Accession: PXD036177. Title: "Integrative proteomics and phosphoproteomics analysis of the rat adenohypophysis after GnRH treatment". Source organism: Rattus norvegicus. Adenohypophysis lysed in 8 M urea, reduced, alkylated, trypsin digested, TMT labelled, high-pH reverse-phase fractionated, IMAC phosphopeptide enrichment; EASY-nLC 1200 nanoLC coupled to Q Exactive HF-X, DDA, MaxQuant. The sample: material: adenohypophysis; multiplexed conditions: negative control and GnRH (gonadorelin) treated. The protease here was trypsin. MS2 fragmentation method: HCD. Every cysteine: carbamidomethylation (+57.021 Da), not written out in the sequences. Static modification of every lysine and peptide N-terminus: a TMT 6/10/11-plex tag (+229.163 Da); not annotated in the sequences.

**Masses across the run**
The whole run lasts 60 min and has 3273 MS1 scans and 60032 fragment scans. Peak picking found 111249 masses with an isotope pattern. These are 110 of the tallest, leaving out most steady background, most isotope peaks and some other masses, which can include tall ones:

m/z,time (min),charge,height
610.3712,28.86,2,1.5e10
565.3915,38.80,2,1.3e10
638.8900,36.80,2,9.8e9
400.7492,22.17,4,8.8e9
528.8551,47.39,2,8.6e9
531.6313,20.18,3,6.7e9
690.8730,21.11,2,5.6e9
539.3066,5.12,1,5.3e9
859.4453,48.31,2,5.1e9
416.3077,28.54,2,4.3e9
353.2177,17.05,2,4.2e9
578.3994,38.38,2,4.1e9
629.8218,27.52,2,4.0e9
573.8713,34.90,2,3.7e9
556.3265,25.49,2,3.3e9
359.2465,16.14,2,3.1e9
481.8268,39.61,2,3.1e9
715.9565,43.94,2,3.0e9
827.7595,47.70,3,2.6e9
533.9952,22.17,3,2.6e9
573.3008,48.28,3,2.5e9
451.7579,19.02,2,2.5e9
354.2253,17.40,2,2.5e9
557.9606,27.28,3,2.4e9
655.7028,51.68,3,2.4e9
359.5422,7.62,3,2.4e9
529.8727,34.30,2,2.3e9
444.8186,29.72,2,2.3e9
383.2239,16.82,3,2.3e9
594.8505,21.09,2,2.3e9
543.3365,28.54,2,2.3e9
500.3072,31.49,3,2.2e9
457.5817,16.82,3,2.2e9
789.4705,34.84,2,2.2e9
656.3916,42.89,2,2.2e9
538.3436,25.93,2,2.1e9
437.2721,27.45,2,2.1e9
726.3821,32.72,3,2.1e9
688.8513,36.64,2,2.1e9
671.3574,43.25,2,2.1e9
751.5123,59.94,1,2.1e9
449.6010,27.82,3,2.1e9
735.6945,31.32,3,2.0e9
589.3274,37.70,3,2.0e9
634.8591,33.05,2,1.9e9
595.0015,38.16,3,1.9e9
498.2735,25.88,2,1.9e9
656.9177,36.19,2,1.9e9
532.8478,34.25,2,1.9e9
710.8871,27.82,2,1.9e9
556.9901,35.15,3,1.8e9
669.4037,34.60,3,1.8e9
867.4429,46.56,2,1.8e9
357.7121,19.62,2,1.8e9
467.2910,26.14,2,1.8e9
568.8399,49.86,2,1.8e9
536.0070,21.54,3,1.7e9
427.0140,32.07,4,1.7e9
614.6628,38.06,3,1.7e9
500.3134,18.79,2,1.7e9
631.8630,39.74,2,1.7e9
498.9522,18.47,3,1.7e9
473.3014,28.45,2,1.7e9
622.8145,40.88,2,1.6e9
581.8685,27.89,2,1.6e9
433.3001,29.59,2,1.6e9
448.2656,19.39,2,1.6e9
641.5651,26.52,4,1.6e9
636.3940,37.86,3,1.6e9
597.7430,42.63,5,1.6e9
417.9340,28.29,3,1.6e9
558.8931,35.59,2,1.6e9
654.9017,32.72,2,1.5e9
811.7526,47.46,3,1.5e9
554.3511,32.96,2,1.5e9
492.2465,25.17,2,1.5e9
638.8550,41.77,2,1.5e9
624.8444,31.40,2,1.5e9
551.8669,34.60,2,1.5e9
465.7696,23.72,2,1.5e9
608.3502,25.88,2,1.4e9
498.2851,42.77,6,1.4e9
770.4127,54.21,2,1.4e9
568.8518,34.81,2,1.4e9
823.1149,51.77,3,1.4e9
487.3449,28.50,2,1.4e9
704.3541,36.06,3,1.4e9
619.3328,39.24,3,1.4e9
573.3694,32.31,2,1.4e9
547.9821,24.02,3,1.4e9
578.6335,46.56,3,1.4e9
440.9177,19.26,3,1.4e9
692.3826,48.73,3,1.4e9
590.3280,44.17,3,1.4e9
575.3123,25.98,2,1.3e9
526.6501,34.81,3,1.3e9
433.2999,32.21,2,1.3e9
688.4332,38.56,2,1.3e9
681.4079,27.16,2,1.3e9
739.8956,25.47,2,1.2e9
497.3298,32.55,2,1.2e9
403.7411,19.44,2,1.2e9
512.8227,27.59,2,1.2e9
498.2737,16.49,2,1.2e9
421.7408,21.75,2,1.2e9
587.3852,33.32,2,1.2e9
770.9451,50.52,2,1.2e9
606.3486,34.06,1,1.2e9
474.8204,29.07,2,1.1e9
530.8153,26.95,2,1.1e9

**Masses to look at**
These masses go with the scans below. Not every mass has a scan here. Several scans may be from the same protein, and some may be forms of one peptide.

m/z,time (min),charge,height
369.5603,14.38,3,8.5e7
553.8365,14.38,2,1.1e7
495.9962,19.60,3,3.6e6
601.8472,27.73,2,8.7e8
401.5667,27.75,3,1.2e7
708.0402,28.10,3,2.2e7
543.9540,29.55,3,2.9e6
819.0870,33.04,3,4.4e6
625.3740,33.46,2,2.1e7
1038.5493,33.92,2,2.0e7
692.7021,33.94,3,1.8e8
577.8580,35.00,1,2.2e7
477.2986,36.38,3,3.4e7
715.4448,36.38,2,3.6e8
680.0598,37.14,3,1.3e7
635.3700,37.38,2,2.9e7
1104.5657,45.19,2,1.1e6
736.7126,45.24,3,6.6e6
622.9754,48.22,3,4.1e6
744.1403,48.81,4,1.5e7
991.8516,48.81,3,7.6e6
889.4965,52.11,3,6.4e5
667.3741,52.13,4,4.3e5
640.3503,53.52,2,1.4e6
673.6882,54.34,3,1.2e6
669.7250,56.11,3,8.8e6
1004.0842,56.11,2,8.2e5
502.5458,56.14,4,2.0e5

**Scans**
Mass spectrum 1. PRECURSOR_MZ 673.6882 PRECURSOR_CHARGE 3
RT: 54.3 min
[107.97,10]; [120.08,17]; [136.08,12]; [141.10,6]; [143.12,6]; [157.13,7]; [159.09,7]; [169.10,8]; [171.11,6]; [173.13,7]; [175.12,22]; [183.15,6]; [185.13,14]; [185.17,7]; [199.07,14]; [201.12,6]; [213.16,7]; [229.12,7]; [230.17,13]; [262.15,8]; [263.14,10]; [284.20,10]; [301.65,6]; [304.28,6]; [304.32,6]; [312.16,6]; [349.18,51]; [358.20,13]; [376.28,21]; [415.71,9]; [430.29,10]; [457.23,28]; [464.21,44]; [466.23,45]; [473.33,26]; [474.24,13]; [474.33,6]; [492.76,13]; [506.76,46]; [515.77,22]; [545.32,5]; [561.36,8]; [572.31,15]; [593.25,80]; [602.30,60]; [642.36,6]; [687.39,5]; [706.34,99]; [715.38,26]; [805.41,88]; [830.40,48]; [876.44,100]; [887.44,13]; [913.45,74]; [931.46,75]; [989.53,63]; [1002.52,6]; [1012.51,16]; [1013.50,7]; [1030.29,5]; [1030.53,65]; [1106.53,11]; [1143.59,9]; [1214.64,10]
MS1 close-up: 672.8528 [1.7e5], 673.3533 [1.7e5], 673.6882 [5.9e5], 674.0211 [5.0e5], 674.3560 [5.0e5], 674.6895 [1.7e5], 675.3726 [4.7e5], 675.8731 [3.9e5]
Putative peptide: EDQLDTVLAVLEDSSR
Estimated probability: 99%
Protein: Integrator complex subunit 4 (Ints4, A0ABK0M8R3)
Peak annotations:
internal-AV-CO: 143.12
internal-LA-CO: 157.13
internal-AV: 171.11
internal-TV-CO: 173.13
y1: 175.12
internal-LA: 185.13
internal-VL-CO: 185.17
internal-TV: 201.12
internal-VL: 213.16
internal-LD: 229.12
whole tag: 230.17
y2: 262.15
internal-VLA: 284.20
y3: 349.18
internal-VLED: 457.23
y4: 464.21
b2: 474.24
y5: 593.25
b3: 602.30
a4: 687.39
y6: 706.34
b4: 715.38
y7: 805.41
b5: 830.40
y8: 876.44
b6-H2O: 913.45
b6: 931.46
y9: 989.53
b7-H2O: 1012.51
b7-NH3: 1013.50
b7: 1030.53
b9: 1214.64

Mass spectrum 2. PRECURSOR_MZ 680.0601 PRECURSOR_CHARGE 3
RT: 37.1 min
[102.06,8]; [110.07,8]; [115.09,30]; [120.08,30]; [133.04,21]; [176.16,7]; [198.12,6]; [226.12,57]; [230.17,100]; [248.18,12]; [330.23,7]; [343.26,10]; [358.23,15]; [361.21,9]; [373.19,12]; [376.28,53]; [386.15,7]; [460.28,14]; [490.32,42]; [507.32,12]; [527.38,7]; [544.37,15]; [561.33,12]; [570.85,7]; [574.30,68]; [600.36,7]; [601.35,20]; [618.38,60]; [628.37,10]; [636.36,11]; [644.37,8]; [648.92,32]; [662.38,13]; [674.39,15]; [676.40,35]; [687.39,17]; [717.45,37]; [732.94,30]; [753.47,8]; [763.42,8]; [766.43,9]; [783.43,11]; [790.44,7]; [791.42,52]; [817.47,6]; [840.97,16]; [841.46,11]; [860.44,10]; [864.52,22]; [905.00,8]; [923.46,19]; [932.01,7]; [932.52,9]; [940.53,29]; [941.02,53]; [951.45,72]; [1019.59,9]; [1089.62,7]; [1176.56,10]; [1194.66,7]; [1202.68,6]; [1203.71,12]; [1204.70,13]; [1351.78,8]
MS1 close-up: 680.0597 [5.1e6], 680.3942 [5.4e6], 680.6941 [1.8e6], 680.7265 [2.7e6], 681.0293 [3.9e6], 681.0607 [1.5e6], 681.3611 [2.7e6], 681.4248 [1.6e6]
Putative peptide: QTDIPNKFEMK
Estimated probability: 99%
Protein: E3 ubiquitin-protein ligase NEDD4 (Nedd4, Q62940)
Peak annotations:
imm. E: 102.06
imm. F: 120.08
whole tag: 230.17
a1: 330.23
b1: 358.23
y1: 376.28
y2: 507.32
y5++: 570.85
b3: 574.30
b7++: 628.37
y3: 636.36
p-NH3+++: 674.39
y7++: 676.40
b4: 687.39
y8++: 732.94
b9++: 766.43
y4: 783.43
y10++: 840.97
y7: 1351.78

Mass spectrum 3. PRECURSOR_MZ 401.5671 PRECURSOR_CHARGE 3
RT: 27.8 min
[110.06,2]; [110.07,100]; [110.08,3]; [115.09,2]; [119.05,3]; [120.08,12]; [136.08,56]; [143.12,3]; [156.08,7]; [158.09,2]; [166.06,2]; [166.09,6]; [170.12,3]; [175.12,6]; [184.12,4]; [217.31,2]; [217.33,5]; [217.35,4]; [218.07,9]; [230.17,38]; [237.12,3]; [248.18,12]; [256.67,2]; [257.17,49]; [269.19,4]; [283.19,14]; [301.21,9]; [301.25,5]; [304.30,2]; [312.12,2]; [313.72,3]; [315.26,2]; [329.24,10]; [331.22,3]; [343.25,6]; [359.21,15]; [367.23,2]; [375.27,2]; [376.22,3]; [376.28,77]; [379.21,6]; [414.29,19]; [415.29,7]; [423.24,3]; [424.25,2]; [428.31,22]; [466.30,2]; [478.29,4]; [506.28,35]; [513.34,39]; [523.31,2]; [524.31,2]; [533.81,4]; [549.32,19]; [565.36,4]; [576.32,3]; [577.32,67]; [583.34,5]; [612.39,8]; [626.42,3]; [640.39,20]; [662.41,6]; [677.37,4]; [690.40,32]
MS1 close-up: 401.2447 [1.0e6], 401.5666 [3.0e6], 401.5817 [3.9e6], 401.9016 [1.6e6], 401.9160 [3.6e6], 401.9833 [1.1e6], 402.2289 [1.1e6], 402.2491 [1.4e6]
Putative peptide: APQGAGLGFR
Estimated probability: 60%
Next best: something unlisted, probability 40%
Protein: Alpha-2-HS-glycoprotein (Ahsg, P24090), if the peptide is right
Peak annotations:
imm. F: 120.08
y1-NH3: 158.09
y1: 175.12
whole tag: 230.17
b1: 301.21
y3: 379.21
y5: 549.32
b4: 583.34
y7: 677.37

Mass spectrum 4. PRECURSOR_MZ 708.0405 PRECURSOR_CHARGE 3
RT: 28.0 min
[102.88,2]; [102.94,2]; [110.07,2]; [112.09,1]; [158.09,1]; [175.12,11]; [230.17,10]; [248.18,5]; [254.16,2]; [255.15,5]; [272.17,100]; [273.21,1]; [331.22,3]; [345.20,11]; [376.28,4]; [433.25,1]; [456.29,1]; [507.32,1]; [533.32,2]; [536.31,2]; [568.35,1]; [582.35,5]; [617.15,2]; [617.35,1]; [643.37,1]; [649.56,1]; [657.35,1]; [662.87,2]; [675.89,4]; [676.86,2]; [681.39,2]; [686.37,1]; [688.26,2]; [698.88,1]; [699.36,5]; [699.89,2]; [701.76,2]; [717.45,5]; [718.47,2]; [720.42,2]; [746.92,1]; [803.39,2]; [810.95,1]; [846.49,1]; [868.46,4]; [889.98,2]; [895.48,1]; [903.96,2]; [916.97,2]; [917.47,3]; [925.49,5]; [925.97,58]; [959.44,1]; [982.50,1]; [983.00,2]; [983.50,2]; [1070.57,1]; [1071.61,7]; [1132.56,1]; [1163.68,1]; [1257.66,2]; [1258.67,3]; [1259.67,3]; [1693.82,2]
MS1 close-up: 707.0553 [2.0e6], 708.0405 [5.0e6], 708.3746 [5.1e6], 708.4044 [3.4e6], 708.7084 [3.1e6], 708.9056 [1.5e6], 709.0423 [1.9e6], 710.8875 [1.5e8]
Putative peptide: TTTWSKPTMQDDPR
Estimated probability: 99%
Protein: E3 ubiquitin-protein ligase NEDD4 (Nedd4, Q62940)
Peak annotations:
imm. R-NH3: 112.09
y1-NH3: 158.09
y1: 175.12
whole tag: 230.17
y2-H2O: 254.16
y2-NH3: 255.15
y2: 272.17
b1: 331.22
b3: 533.32
b6++: 582.35
b8++: 681.39
b9++: 746.92
b10++: 810.95
b11++: 868.46
b12-H2O++: 916.97
b12-NH3++: 917.47
b12++: 925.97
b6: 1163.68

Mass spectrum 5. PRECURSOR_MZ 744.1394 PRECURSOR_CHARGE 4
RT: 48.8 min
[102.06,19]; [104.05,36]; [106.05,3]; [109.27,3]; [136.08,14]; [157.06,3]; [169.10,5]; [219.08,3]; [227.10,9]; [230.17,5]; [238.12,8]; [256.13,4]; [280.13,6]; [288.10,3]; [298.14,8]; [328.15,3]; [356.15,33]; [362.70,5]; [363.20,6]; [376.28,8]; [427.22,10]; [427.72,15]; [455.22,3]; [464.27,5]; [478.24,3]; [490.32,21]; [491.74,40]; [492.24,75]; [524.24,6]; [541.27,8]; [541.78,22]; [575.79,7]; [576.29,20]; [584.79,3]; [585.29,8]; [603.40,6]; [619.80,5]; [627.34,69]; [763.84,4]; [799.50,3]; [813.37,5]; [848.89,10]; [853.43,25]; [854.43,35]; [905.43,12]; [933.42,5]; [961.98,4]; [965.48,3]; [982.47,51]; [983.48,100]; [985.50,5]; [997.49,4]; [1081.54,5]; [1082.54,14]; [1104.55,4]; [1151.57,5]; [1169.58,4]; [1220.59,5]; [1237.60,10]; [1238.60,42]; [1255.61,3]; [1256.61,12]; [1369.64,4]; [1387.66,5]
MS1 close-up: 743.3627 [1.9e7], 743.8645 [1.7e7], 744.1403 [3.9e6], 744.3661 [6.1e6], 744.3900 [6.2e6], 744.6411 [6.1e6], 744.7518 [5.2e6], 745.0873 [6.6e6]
Putative peptide: ELACDDPETEHVALIAVDYLNK
Estimated probability: 90%
Protein: Alpha-2-HS-glycoprotein (Ahsg, P24090)
Peak annotations:
imm. E: 102.06
imm. Y: 136.08
whole tag: 230.17
y1: 376.28
y2: 490.32
y3: 603.40
b11++: 763.84
b12++: 813.37
b13++: 848.89
b14++: 905.43
b6: 933.42
b15++: 961.98
b16++: 997.49
b18++: 1104.55

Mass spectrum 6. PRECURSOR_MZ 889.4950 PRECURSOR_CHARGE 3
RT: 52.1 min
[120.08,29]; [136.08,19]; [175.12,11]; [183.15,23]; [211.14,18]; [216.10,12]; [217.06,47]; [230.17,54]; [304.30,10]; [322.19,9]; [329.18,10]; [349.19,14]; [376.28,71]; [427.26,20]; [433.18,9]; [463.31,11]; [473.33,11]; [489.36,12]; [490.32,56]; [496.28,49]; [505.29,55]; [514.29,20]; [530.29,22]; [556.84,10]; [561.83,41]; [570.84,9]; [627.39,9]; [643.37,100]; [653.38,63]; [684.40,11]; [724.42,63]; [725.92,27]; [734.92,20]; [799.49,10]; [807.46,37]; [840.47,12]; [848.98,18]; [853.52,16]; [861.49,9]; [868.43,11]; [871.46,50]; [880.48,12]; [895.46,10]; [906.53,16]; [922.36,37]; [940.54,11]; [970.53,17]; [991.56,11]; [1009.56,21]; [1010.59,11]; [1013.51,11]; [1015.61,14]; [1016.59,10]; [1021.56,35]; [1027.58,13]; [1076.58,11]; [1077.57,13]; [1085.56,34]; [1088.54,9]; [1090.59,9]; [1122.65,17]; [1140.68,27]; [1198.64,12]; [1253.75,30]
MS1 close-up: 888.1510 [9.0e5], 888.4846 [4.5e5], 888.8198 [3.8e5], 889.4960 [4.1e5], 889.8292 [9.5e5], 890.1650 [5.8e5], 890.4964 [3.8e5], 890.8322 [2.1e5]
Putative peptide: HYLPLSSILNTLDVM(ox)AYNK
Estimated probability: 99%
Protein: Beta-hexosaminidase subunit alpha (Hexa, Q641X3)
Peak annotations:
imm. Y: 136.08
internal-LP-CO: 183.15
internal-LP: 211.14
internal-NT: 216.10
whole tag: 230.17
b3++: 322.19
internal-LNT: 329.18
y1: 376.28
b5++: 427.26
internal-DVM(ox)A: 433.18
y2: 490.32
b7-H2O++: 505.29
b7++: 514.29
b2: 530.29
b8-H2O++: 561.83
b8++: 570.84
b9++: 627.39
b3: 643.37
y3: 653.38
b10++: 684.40
y4: 724.42
b11-H2O++: 725.92
b11++: 734.92
y5-CH4SO: 807.46
b13-NH3++: 840.47
b13++: 848.98
b5: 853.52
y5: 871.46
y6-CH4SO: 906.53
b6: 940.54
y6: 970.53
b7-H2O: 1009.56
y7-CH4SO: 1021.56
b7: 1027.58
y7: 1085.56
b8-H2O: 1122.65
b8: 1140.68
y8: 1198.64
b9: 1253.75

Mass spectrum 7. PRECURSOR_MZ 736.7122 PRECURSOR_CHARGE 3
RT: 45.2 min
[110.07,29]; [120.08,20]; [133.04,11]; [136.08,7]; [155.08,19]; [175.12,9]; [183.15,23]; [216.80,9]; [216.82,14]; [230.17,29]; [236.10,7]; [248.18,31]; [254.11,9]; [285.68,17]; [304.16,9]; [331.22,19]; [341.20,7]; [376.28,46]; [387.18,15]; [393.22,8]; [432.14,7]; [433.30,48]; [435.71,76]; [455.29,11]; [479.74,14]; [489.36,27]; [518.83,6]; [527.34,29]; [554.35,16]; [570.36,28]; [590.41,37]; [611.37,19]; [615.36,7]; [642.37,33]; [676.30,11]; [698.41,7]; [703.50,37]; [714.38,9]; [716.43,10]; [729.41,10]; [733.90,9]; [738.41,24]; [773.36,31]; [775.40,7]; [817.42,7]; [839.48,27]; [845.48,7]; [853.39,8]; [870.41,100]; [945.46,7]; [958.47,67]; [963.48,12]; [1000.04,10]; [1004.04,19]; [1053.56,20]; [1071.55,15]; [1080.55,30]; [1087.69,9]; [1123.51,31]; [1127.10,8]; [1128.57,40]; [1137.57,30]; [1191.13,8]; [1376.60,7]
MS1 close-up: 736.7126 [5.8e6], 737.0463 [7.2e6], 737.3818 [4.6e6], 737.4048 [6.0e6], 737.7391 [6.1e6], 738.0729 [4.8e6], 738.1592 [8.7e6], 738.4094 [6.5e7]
Putative peptide: TPVDSNDLGPLPPGWEER
Estimated probability: 99%
Protein: E3 ubiquitin-protein ligase NEDD4 (Nedd4, Q62940)
Peak annotations:
internal-GP: 155.08
y1: 175.12
whole tag: 230.17
y2: 304.16
b1: 331.22
y6++: 387.18
internal-DSND: 432.14
y7++: 435.71
b3: 527.34
b4: 642.37
y5: 676.30
y6: 773.36
y7: 870.41
b7: 958.47
b8: 1071.55
y9: 1080.55
b9: 1128.57
y10: 1137.57

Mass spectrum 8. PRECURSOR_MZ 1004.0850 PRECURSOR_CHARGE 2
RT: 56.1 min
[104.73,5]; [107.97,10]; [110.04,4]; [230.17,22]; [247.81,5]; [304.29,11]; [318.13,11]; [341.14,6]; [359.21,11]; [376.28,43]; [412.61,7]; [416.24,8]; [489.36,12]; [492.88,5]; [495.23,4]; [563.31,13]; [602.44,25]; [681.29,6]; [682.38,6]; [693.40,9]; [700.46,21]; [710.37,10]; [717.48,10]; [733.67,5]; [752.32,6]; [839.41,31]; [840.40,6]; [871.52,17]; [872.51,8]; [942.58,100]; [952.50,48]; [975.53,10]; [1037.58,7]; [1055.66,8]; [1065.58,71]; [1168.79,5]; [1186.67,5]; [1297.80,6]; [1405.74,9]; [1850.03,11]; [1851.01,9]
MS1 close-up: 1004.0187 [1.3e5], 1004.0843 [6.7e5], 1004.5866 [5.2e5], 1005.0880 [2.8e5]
Putative peptide: EGFFELIPQDLIK
Estimated probability: 99%
Protein: E3 ubiquitin-protein ligase NEDD4 (Nedd4, Q62940)
Peak annotations:
whole tag: 230.17
internal-PQD: 341.14
b1: 359.21
y1: 376.28
b2: 416.24
y2: 489.36
b3: 563.31
y3: 602.44
a4: 682.38
b4: 710.37
y4: 717.48
b5: 839.41
y6: 942.58
b6: 952.50
y7: 1055.66
b7: 1065.58
y9: 1297.80
b10: 1405.74

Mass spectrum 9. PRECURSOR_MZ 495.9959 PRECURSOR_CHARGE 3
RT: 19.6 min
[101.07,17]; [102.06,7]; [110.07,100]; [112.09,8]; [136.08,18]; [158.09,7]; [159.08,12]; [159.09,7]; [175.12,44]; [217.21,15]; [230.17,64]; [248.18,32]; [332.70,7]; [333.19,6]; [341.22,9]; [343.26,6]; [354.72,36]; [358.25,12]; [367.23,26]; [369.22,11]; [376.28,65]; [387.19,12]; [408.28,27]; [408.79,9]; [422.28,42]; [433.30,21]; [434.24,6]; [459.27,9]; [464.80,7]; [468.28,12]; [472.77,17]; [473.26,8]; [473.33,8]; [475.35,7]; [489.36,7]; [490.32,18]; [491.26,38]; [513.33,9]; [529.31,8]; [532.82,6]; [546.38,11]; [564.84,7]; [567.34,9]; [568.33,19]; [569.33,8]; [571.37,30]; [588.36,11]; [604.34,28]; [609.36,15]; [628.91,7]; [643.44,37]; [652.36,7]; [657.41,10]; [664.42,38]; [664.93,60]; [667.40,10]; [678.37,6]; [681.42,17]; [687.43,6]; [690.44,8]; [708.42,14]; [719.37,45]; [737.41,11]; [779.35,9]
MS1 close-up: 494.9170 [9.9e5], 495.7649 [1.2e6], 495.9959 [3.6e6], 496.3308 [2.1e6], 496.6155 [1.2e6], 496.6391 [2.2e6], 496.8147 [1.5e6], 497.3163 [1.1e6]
Putative peptide: KQQPLGK
Estimated probability: 99%
Protein: Beta-hexosaminidase subunit alpha (Hexa, Q641X3)
Peak annotations:
imm. Q: 101.07
whole tag: 230.17
b2++: 358.25
y1: 376.28
b3++: 422.28
y2: 433.30
p-NH3+++: 490.32
y3: 546.38
y4: 643.44

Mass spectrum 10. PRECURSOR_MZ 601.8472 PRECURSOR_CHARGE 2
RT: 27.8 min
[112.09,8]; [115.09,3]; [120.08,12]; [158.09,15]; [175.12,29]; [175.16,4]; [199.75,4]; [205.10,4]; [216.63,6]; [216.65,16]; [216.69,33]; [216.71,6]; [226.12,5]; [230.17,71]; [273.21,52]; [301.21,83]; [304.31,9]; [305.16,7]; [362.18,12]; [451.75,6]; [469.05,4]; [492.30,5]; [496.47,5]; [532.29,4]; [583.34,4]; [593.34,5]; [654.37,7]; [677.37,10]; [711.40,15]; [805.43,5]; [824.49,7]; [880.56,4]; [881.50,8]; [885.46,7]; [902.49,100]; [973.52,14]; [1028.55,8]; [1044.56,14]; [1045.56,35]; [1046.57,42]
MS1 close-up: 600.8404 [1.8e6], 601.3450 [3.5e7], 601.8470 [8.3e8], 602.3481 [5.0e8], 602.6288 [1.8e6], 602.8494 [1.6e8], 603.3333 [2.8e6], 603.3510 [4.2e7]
Putative peptide: APQGAGLGFR
Estimated probability: 99%
Protein: Alpha-2-HS-glycoprotein (Ahsg, P24090)
Peak annotations:
imm. R-NH3: 112.09
imm. F: 120.08
y1-NH3: 158.09
y1: 175.12
internal-GF: 205.10
internal-PQ: 226.12
whole tag: 230.17
a1: 273.21
b1: 301.21
y2-NH3: 305.16
y3-NH3: 362.18
y9++: 451.75
y4: 492.30
y5-NH3: 532.29
b4: 583.34
p-NH3++: 593.34
b5: 654.37
y7: 677.37
b6: 711.40
y8: 805.43
b7: 824.49
b8: 881.50
y9-NH3: 885.46
y9: 902.49

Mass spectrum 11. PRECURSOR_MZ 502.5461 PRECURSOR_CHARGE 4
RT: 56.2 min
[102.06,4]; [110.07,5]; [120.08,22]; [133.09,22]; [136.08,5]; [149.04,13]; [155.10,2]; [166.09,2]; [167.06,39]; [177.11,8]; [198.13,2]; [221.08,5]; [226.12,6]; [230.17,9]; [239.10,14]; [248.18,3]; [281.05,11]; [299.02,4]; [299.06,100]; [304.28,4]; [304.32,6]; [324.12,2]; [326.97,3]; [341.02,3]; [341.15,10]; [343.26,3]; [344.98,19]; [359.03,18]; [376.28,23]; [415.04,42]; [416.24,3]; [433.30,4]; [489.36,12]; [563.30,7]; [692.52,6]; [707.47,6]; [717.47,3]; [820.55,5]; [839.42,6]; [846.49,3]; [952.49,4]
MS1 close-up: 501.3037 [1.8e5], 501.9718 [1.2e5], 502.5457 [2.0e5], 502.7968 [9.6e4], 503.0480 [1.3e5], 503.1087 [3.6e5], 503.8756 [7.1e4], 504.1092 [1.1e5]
The same neutral mass as scan 8, at another charge and at about the same time. Recurring here: that scan's b2, b3, b5, b6, y1, y2 and y4.
Putative peptide: EGFFELIPQDLIK
Estimated probability: 99%
Protein: E3 ubiquitin-protein ligase NEDD4 (Nedd4, Q62940)
Peak annotations:
imm. E: 102.06
imm. F: 120.08
whole tag: 230.17
y1: 376.28
b2: 416.24
y2: 489.36
b3: 563.30
y4: 717.47
b5: 839.42
b6: 952.49

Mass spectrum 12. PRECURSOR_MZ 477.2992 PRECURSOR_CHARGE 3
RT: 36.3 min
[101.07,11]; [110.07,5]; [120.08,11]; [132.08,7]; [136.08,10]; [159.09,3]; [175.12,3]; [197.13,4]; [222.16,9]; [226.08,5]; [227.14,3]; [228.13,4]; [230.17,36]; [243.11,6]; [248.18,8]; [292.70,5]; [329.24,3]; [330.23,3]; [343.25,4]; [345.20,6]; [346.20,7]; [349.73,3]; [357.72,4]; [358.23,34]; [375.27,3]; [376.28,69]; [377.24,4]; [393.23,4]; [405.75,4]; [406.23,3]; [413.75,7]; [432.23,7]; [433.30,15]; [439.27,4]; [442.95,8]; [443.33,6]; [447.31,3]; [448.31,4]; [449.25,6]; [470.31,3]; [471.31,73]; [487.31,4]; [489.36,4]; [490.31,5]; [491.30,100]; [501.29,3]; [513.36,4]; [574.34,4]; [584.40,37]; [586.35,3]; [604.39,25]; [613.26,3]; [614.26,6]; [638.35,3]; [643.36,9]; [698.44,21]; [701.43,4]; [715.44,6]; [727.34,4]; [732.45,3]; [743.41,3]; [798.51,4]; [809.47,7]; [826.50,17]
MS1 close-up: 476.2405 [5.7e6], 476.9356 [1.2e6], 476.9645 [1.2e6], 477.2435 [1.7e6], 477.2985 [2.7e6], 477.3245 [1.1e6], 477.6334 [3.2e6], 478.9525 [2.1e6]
Putative peptide: QILNQIDK
Estimated probability: 99%
Protein: Alpha-2-HS-glycoprotein (Ahsg, P24090)
Peak annotations:
imm. Q: 101.07
internal-LN: 228.13
whole tag: 230.17
internal-NQ: 243.11
a1: 330.23
y4-H2O++: 357.72
b1: 358.23
y1: 376.28
b2: 471.31
y2: 491.30
b3: 584.40
y3: 604.39
b4: 698.44
p++: 715.44
y4: 732.45
b5-NH3: 809.47
b5: 826.50

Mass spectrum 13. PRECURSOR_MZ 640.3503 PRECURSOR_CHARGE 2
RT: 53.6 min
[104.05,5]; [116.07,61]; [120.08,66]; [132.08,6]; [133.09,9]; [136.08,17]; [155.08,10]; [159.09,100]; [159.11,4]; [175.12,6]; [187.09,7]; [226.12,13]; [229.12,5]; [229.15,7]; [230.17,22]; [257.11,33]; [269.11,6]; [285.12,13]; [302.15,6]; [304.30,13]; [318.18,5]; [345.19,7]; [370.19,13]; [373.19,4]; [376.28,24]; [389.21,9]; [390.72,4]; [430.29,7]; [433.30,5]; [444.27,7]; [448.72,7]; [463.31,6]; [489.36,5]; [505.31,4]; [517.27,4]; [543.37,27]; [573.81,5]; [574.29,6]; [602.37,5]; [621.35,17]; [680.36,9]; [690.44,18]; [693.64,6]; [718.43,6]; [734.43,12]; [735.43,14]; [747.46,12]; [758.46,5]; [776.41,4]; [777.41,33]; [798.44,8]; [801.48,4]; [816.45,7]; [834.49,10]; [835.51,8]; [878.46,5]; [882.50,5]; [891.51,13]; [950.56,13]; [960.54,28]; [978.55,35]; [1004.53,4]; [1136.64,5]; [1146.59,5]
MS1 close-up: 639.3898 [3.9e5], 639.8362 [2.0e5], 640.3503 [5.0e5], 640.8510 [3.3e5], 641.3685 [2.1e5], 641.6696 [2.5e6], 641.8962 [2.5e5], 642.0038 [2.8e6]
Putative peptide: SLLFGSGSWP
Estimated probability: 99%
Protein: Beta-hexosaminidase subunit alpha (Hexa, Q641X3)
Peak annotations:
y1: 116.07
imm. F: 120.08
imm. W: 159.09
whole tag: 230.17
y2: 302.15
internal-LFG: 318.18
b2: 430.29
b3: 543.37
b4: 690.44
b5: 747.46
b6: 834.49
b7: 891.51
b8-H2O: 960.54
b8: 978.55

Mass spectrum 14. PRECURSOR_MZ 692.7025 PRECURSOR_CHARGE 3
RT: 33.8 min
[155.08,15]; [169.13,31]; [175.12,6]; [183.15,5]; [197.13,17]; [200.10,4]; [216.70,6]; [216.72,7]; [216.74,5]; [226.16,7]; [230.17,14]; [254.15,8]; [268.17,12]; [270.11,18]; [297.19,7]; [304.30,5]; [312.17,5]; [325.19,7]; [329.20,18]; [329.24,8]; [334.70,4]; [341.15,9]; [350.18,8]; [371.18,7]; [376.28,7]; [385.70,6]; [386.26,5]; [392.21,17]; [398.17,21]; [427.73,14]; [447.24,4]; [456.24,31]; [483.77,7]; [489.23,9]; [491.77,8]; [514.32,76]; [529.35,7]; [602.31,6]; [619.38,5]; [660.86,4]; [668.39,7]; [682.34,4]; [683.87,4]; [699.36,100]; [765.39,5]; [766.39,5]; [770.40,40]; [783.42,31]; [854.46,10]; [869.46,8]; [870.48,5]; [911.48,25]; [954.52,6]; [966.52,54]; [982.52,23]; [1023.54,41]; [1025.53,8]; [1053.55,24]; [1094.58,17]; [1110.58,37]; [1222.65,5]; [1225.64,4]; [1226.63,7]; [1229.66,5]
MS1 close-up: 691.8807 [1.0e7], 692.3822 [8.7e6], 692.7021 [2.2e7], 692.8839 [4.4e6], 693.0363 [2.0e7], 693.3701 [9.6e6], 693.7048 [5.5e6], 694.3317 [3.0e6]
Putative peptide: VGQPGDAGAAGPVAPLCPGR
Estimated probability: 99%
Protein: Alpha-2-HS-glycoprotein (Ahsg, P24090)
Peak annotations:
internal-PG: 155.08
internal-PV-CO: 169.13
y1: 175.12
internal-PV: 197.13
internal-AGA: 200.10
whole tag: 230.17
internal-GPV: 254.15
internal-PVA: 268.17
internal-PGD: 270.11
y3-NH3: 312.17
internal-AGPV: 325.19
y3: 329.20
b1: 329.24
internal-PGDA: 341.15
y6++: 350.18
internal-PLC: 371.18
y7++: 385.70
b2: 386.26
internal-QPGD: 398.17
y9++: 483.77
y4: 489.23
b3: 514.32
y5: 602.31
b5: 668.39
y6-NH3: 682.34
y6: 699.36
b6-NH3: 766.39
y7: 770.40
b6: 783.42
b7: 854.46
y8: 869.46
b8: 911.48
a9: 954.52
y9: 966.52
b9: 982.52
y10: 1023.54
b10: 1053.55
y11: 1094.58
b11: 1110.58
y13: 1222.65

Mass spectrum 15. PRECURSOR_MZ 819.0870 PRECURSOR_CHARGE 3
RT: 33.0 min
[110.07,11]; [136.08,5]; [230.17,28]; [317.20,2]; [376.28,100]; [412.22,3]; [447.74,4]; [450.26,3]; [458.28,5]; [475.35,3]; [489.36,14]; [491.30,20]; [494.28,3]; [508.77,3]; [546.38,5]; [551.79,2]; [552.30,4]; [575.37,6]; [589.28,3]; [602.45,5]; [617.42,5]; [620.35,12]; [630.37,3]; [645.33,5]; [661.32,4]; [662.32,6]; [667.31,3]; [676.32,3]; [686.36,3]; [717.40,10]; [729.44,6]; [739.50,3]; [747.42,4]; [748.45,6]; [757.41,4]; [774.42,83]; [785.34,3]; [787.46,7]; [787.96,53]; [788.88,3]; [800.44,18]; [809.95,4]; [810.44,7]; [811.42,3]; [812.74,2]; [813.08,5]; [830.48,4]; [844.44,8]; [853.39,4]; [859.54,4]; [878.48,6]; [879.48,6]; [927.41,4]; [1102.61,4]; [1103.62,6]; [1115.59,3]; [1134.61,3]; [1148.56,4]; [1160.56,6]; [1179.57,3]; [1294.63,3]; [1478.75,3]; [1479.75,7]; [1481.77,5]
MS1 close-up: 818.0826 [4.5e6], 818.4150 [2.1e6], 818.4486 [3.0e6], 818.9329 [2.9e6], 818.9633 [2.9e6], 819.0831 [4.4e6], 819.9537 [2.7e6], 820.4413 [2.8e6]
Putative peptide: QQAEHAVEGDCDFHILK
Estimated probability: 99%
Protein: Alpha-2-HS-glycoprotein (Ahsg, P24090)
Peak annotations:
imm. H: 110.07
whole tag: 230.17
y1: 376.28
b5++: 412.22
b6++: 447.74
y2: 489.36
y3: 602.45
y4: 739.50
b12++: 785.34
p-H2O+++: 813.08
b14++: 927.41
b10: 1294.63

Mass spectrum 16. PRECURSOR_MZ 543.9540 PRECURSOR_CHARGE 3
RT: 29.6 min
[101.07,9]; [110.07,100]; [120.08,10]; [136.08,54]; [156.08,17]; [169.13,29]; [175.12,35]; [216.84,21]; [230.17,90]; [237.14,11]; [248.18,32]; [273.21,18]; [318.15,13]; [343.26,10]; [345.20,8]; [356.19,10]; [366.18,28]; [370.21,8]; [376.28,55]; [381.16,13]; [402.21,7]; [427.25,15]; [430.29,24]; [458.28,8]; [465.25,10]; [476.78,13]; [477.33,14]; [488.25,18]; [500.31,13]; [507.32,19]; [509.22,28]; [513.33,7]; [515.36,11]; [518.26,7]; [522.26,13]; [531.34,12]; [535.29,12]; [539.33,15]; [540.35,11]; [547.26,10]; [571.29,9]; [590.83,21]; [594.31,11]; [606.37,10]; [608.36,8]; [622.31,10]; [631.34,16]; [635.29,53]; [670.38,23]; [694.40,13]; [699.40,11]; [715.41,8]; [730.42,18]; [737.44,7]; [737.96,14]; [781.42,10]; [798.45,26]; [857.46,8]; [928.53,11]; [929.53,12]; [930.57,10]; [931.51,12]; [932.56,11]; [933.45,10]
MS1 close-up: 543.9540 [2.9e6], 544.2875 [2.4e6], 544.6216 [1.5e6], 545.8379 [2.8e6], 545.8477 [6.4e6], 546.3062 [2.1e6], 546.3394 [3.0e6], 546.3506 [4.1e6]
Putative peptide: EEM(ox)PVQYMK via the M+1 peak
Estimated probability: 99%
Protein: Beta-hexosaminidase subunit alpha (Hexa, Q641X3)
Peak annotations:
imm. Q: 101.07
imm. Y: 136.08
whole tag: 230.17
y1: 376.28
b2: 488.25
y2: 507.32
y7++: 571.29
b3: 635.29
y3: 670.38
y4-NH3: 781.42
y4: 798.45

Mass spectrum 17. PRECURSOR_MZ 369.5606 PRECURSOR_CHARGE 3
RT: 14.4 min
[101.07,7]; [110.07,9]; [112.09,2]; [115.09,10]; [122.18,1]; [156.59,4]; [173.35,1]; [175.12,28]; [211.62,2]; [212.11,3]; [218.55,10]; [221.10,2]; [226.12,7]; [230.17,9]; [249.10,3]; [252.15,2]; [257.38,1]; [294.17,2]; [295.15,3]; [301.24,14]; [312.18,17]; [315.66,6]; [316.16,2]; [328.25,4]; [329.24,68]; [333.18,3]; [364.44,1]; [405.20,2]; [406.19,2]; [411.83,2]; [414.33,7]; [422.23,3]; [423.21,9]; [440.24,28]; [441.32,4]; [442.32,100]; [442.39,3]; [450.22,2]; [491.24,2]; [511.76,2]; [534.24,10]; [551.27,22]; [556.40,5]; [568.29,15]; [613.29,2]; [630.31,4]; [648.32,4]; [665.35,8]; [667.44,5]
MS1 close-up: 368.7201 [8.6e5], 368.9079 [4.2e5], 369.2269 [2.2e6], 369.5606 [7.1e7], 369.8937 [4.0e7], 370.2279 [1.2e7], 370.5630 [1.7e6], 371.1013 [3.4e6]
Putative peptide: VLPQQHR
Estimated probability: 99%
Protein: E3 ubiquitin-protein ligase NEDD4 (Nedd4, Q62940)
Peak annotations:
imm. Q: 101.07
imm. H: 110.07
imm. R-NH3: 112.09
y2++: 156.59
y1: 175.12
y3-NH3++: 212.11
internal-PQ: 226.12
whole tag: 230.17
y2-H2O: 294.17
y2-NH3: 295.15
a1: 301.24
y2: 312.18
b1: 329.24
y5++: 333.18
a2: 414.33
y3-H2O: 422.23
y3-NH3: 423.21
y3: 440.24
b2: 442.32
internal-PQQH: 491.24
y4-NH3: 551.27
y4: 568.29
y5-NH3: 648.32
y5: 665.35
b4: 667.44

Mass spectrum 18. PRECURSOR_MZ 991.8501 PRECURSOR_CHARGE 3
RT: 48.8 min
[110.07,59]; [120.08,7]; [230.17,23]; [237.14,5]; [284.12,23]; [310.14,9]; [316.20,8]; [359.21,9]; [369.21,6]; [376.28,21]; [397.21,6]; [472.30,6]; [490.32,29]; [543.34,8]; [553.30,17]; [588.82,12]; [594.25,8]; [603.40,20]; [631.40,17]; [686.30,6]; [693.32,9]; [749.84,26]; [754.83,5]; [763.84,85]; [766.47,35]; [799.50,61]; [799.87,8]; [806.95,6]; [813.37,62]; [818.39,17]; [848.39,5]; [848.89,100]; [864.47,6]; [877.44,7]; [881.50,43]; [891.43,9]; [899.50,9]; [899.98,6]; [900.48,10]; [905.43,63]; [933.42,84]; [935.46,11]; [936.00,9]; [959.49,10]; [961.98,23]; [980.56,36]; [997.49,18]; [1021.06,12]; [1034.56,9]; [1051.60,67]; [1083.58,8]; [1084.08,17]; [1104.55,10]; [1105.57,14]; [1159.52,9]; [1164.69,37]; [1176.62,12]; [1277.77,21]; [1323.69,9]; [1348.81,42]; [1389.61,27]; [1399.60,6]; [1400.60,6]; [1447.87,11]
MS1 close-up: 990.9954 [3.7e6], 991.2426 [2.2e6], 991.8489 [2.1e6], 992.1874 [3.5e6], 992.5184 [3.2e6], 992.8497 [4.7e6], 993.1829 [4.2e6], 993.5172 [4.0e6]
The same neutral mass as scan 5, at another charge and at about the same time. Shared peaks include scan 5's b13++, b14++, b15++, b16++, b18++, y1, y2 and y3.
Putative peptide: ELACDDPETEHVALIAVDYLNK
Estimated probability: 99%
Protein: Alpha-2-HS-glycoprotein (Ahsg, P24090)
Peak annotations:
imm. H: 110.07
whole tag: 230.17
internal-HV: 237.14
b1: 359.21
y1: 376.28
b2: 472.30
y2: 490.32
b3: 543.34
internal-PETEH: 594.25
y3: 603.40
internal-PETEHV: 693.32
b11-H2O++: 754.83
b11++: 763.84
y4: 766.47
b12++: 813.37
b5: 818.39
b13++: 848.89
y5-NH3: 864.47
y5: 881.50
y14-NH3++: 899.50
b14++: 905.43
b6: 933.42
b15++: 961.98
y6: 980.56
b16++: 997.49
y16++: 1021.06
y7: 1051.60
b18++: 1104.55
b8: 1159.52
y8: 1164.69
y9: 1277.77
y10: 1348.81
b10: 1389.61
y11: 1447.87

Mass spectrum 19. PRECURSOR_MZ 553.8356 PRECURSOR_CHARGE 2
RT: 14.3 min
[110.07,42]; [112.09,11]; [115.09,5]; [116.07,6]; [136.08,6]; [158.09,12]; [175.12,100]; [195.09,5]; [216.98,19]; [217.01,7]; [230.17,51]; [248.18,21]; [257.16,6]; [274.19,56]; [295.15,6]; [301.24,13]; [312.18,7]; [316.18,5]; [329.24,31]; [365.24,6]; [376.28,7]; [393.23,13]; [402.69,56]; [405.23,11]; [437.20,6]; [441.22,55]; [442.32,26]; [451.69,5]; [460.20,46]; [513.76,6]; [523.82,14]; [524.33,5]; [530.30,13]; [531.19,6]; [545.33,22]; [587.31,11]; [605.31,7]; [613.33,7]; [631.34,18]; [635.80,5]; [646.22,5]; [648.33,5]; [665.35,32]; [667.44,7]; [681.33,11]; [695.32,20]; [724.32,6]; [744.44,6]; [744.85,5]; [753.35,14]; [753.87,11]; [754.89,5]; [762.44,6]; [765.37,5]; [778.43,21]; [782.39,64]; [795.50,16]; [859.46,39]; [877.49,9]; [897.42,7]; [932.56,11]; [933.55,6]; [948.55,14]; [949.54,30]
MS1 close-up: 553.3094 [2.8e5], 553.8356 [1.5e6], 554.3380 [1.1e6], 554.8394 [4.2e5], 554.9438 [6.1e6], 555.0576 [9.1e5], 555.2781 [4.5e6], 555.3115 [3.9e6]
The same neutral mass as scan 17, in a different charge state and at about the same time. The peaks in common include that scan's b1, b2, b4, y1, y2 and y5.
Putative peptide: VLPQQHR
Estimated probability: 95%
Protein: E3 ubiquitin-protein ligase NEDD4 (Nedd4, Q62940)
Peak annotations:
imm. H: 110.07
imm. R-NH3: 112.09
y1-NH3: 158.09
y1: 175.12
whole tag: 230.17
y2-NH3: 295.15
a1: 301.24
y2: 312.18
b1: 329.24
b2: 442.32
p-NH3++: 545.33
y5-NH3: 648.33
y5: 665.35
b4: 667.44
y6: 778.43
b5: 795.50
b6: 932.56

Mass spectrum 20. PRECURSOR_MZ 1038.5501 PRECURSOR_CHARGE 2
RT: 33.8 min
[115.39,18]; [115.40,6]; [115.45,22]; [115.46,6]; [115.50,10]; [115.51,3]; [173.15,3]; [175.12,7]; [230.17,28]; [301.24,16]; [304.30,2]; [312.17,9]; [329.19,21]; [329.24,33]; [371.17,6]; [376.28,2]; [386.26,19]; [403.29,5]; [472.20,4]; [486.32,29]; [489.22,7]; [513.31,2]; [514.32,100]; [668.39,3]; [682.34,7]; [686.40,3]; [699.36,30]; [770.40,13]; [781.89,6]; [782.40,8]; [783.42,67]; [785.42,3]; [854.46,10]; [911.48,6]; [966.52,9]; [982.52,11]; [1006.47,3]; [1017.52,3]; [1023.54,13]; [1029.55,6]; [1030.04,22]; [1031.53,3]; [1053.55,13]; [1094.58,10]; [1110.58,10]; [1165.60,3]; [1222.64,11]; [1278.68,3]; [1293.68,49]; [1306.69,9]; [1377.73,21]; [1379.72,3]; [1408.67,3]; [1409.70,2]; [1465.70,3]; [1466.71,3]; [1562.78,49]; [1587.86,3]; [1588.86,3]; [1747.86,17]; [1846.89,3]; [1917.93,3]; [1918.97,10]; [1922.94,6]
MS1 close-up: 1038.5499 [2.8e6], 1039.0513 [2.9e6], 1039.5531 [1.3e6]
Same neutral mass as scan 14, in a different charge state and at about the same time. Recurring here: scan 14's y3, y4, y6, y7, y9, y10, y11 and y13.
Putative peptide: VGQPGDAGAAGPVAPLCPGR
Estimated probability: 99%
Protein: Alpha-2-HS-glycoprotein (Ahsg, P24090)
Peak annotations:
y1: 175.12
whole tag: 230.17
a1: 301.24
y3-NH3: 312.17
y3: 329.19
b1: 329.24
internal-PLC: 371.17
b2: 386.26
y4-NH3: 472.20
a3: 486.32
y4: 489.22
b3: 514.32
b5: 668.39
y6-NH3: 682.34
y6: 699.36
y7: 770.40
y17++: 781.89
b6: 783.42
b7: 854.46
b8: 911.48
y9: 966.52
b9: 982.52
y10: 1023.54
p-H2O++: 1029.55
p-NH3++: 1030.04
b10: 1053.55
y11: 1094.58
b11: 1110.58
y12: 1165.60
y13: 1222.64
y14: 1293.68
b13: 1306.69
b14: 1377.73
y17: 1562.78
b16: 1587.86
b16 13C: 1588.86
y19: 1747.86

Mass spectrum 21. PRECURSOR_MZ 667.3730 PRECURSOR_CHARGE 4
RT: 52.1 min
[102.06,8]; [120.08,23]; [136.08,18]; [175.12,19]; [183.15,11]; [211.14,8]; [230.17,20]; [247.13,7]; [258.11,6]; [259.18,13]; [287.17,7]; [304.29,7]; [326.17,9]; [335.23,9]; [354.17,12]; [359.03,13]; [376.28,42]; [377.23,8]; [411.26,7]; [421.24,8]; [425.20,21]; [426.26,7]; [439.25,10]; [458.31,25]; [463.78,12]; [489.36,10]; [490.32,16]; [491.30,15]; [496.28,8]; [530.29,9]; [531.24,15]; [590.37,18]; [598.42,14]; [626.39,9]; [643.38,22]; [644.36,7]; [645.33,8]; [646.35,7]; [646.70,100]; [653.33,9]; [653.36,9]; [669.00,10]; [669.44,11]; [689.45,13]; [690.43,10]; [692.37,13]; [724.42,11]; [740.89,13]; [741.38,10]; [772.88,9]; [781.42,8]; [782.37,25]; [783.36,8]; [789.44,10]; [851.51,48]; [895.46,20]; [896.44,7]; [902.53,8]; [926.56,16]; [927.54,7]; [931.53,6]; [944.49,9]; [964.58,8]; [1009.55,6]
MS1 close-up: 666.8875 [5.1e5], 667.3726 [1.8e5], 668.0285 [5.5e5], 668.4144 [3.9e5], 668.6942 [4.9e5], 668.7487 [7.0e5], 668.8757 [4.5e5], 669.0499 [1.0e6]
Same neutral mass as scan 6, at another charge and at about the same time. Recurring here: scan 6's b2, b3, y1, y2 and y4.
Putative peptide: HYLPLSSILNTLDVM(ox)AYNK
Estimated probability: 90%
Protein: Beta-hexosaminidase subunit alpha (Hexa, Q641X3)
Peak annotations:
imm. Y: 136.08
whole tag: 230.17
y1: 376.28
y2: 490.32
b2: 530.29
b3: 643.38
y4: 724.42

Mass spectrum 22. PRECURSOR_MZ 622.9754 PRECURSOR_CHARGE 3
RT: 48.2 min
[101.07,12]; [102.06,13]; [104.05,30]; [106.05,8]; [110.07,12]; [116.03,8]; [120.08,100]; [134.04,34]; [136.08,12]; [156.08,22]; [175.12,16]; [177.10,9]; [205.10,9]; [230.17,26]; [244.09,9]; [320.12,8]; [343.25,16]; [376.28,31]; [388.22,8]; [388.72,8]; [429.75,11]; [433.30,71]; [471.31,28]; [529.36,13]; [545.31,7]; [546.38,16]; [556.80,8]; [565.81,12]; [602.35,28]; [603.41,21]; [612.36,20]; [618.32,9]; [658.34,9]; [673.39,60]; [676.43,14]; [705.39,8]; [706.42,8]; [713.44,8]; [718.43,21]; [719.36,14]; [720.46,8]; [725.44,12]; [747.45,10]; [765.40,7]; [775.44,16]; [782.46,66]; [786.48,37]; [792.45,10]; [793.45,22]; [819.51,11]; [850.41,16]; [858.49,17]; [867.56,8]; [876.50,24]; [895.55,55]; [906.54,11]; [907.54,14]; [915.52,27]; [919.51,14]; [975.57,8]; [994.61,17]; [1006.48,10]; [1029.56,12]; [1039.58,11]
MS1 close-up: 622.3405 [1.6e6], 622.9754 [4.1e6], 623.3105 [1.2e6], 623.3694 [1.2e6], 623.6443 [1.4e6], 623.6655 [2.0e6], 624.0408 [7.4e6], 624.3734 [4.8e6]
Putative peptide: LQMAIENTQGFDGVD
Estimated probability: 99%
Protein: E3 ubiquitin-protein ligase NEDD4 (Nedd4, Q62940)
Peak annotations:
imm. Q: 101.07
imm. E: 102.06
imm. M: 104.05
y1-H2O: 116.03
imm. F: 120.08
y1: 134.04
whole tag: 230.17
internal-GFD: 320.12
b1: 343.25
b2: 471.31
b3: 602.35
b4: 673.39
b5: 786.48
b6: 915.52
b7: 1029.56

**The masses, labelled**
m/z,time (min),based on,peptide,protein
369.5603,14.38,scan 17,VLPQQHR,Nedd4
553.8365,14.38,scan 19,VLPQQHR,Nedd4
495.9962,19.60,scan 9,KQQPLGK,Hexa
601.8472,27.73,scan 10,APQGAGLGFR,Ahsg
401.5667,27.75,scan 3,APQGAGLGFR (uncertain),"Ahsg, if the peptide is right"
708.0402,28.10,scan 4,TTTWSKPTMQDDPR,Nedd4
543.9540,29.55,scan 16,EEM(ox)PVQYMK via the M+1 peak,Hexa
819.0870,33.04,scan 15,QQAEHAVEGDCDFHILK,Ahsg
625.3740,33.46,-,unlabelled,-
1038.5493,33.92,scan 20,VGQPGDAGAAGPVAPLCPGR,Ahsg
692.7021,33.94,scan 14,VGQPGDAGAAGPVAPLCPGR,Ahsg
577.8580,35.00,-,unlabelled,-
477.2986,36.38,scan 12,QILNQIDK,Ahsg
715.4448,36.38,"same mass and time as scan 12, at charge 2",QILNQIDK,Ahsg
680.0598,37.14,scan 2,QTDIPNKFEMK,Nedd4
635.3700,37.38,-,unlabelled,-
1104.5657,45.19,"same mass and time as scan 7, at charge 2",TPVDSNDLGPLPPGWEER,Nedd4
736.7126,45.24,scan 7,TPVDSNDLGPLPPGWEER,Nedd4
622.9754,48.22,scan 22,LQMAIENTQGFDGVD,Nedd4
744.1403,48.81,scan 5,ELACDDPETEHVALIAVDYLNK,Ahsg
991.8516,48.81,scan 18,ELACDDPETEHVALIAVDYLNK,Ahsg
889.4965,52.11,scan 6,HYLPLSSILNTLDVM(ox)AYNK,Hexa
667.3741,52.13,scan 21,HYLPLSSILNTLDVM(ox)AYNK,Hexa
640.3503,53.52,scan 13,SLLFGSGSWP,Hexa
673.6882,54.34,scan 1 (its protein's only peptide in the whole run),EDQLDTVLAVLEDSSR,Ints4 (rests on one peptide)
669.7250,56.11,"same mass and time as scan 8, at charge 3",EGFFELIPQDLIK,Nedd4
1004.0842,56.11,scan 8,EGFFELIPQDLIK,Nedd4
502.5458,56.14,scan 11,EGFFELIPQDLIK,Nedd4

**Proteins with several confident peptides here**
- Scans 2, 4, 7, 8, 11, 17, 19 and 22: 6 peptides of E3 ubiquitin-protein ligase NEDD4 (Nedd4, Q62940). These scans cover residues 136-142, 427-440, 451-468, 522-532, 741-753 and 873-887 of its 887 residues.
- Scans 5, 10, 12, 14, 15, 18 and 20: 5 peptides of Alpha-2-HS-glycoprotein (Ahsg, P24090). These scans cover residues 19-50, 58-65, 104-120 and 327-346 of its 352 residues. Scan 3 may belong here too.
- Scans 6, 9, 13, 16 and 21: 4 peptides of Beta-hexosaminidase subunit alpha (Hexa, Q641X3). These scans cover residues 70-79, 86-92, 179-197 and 393-401 of its 528 residues.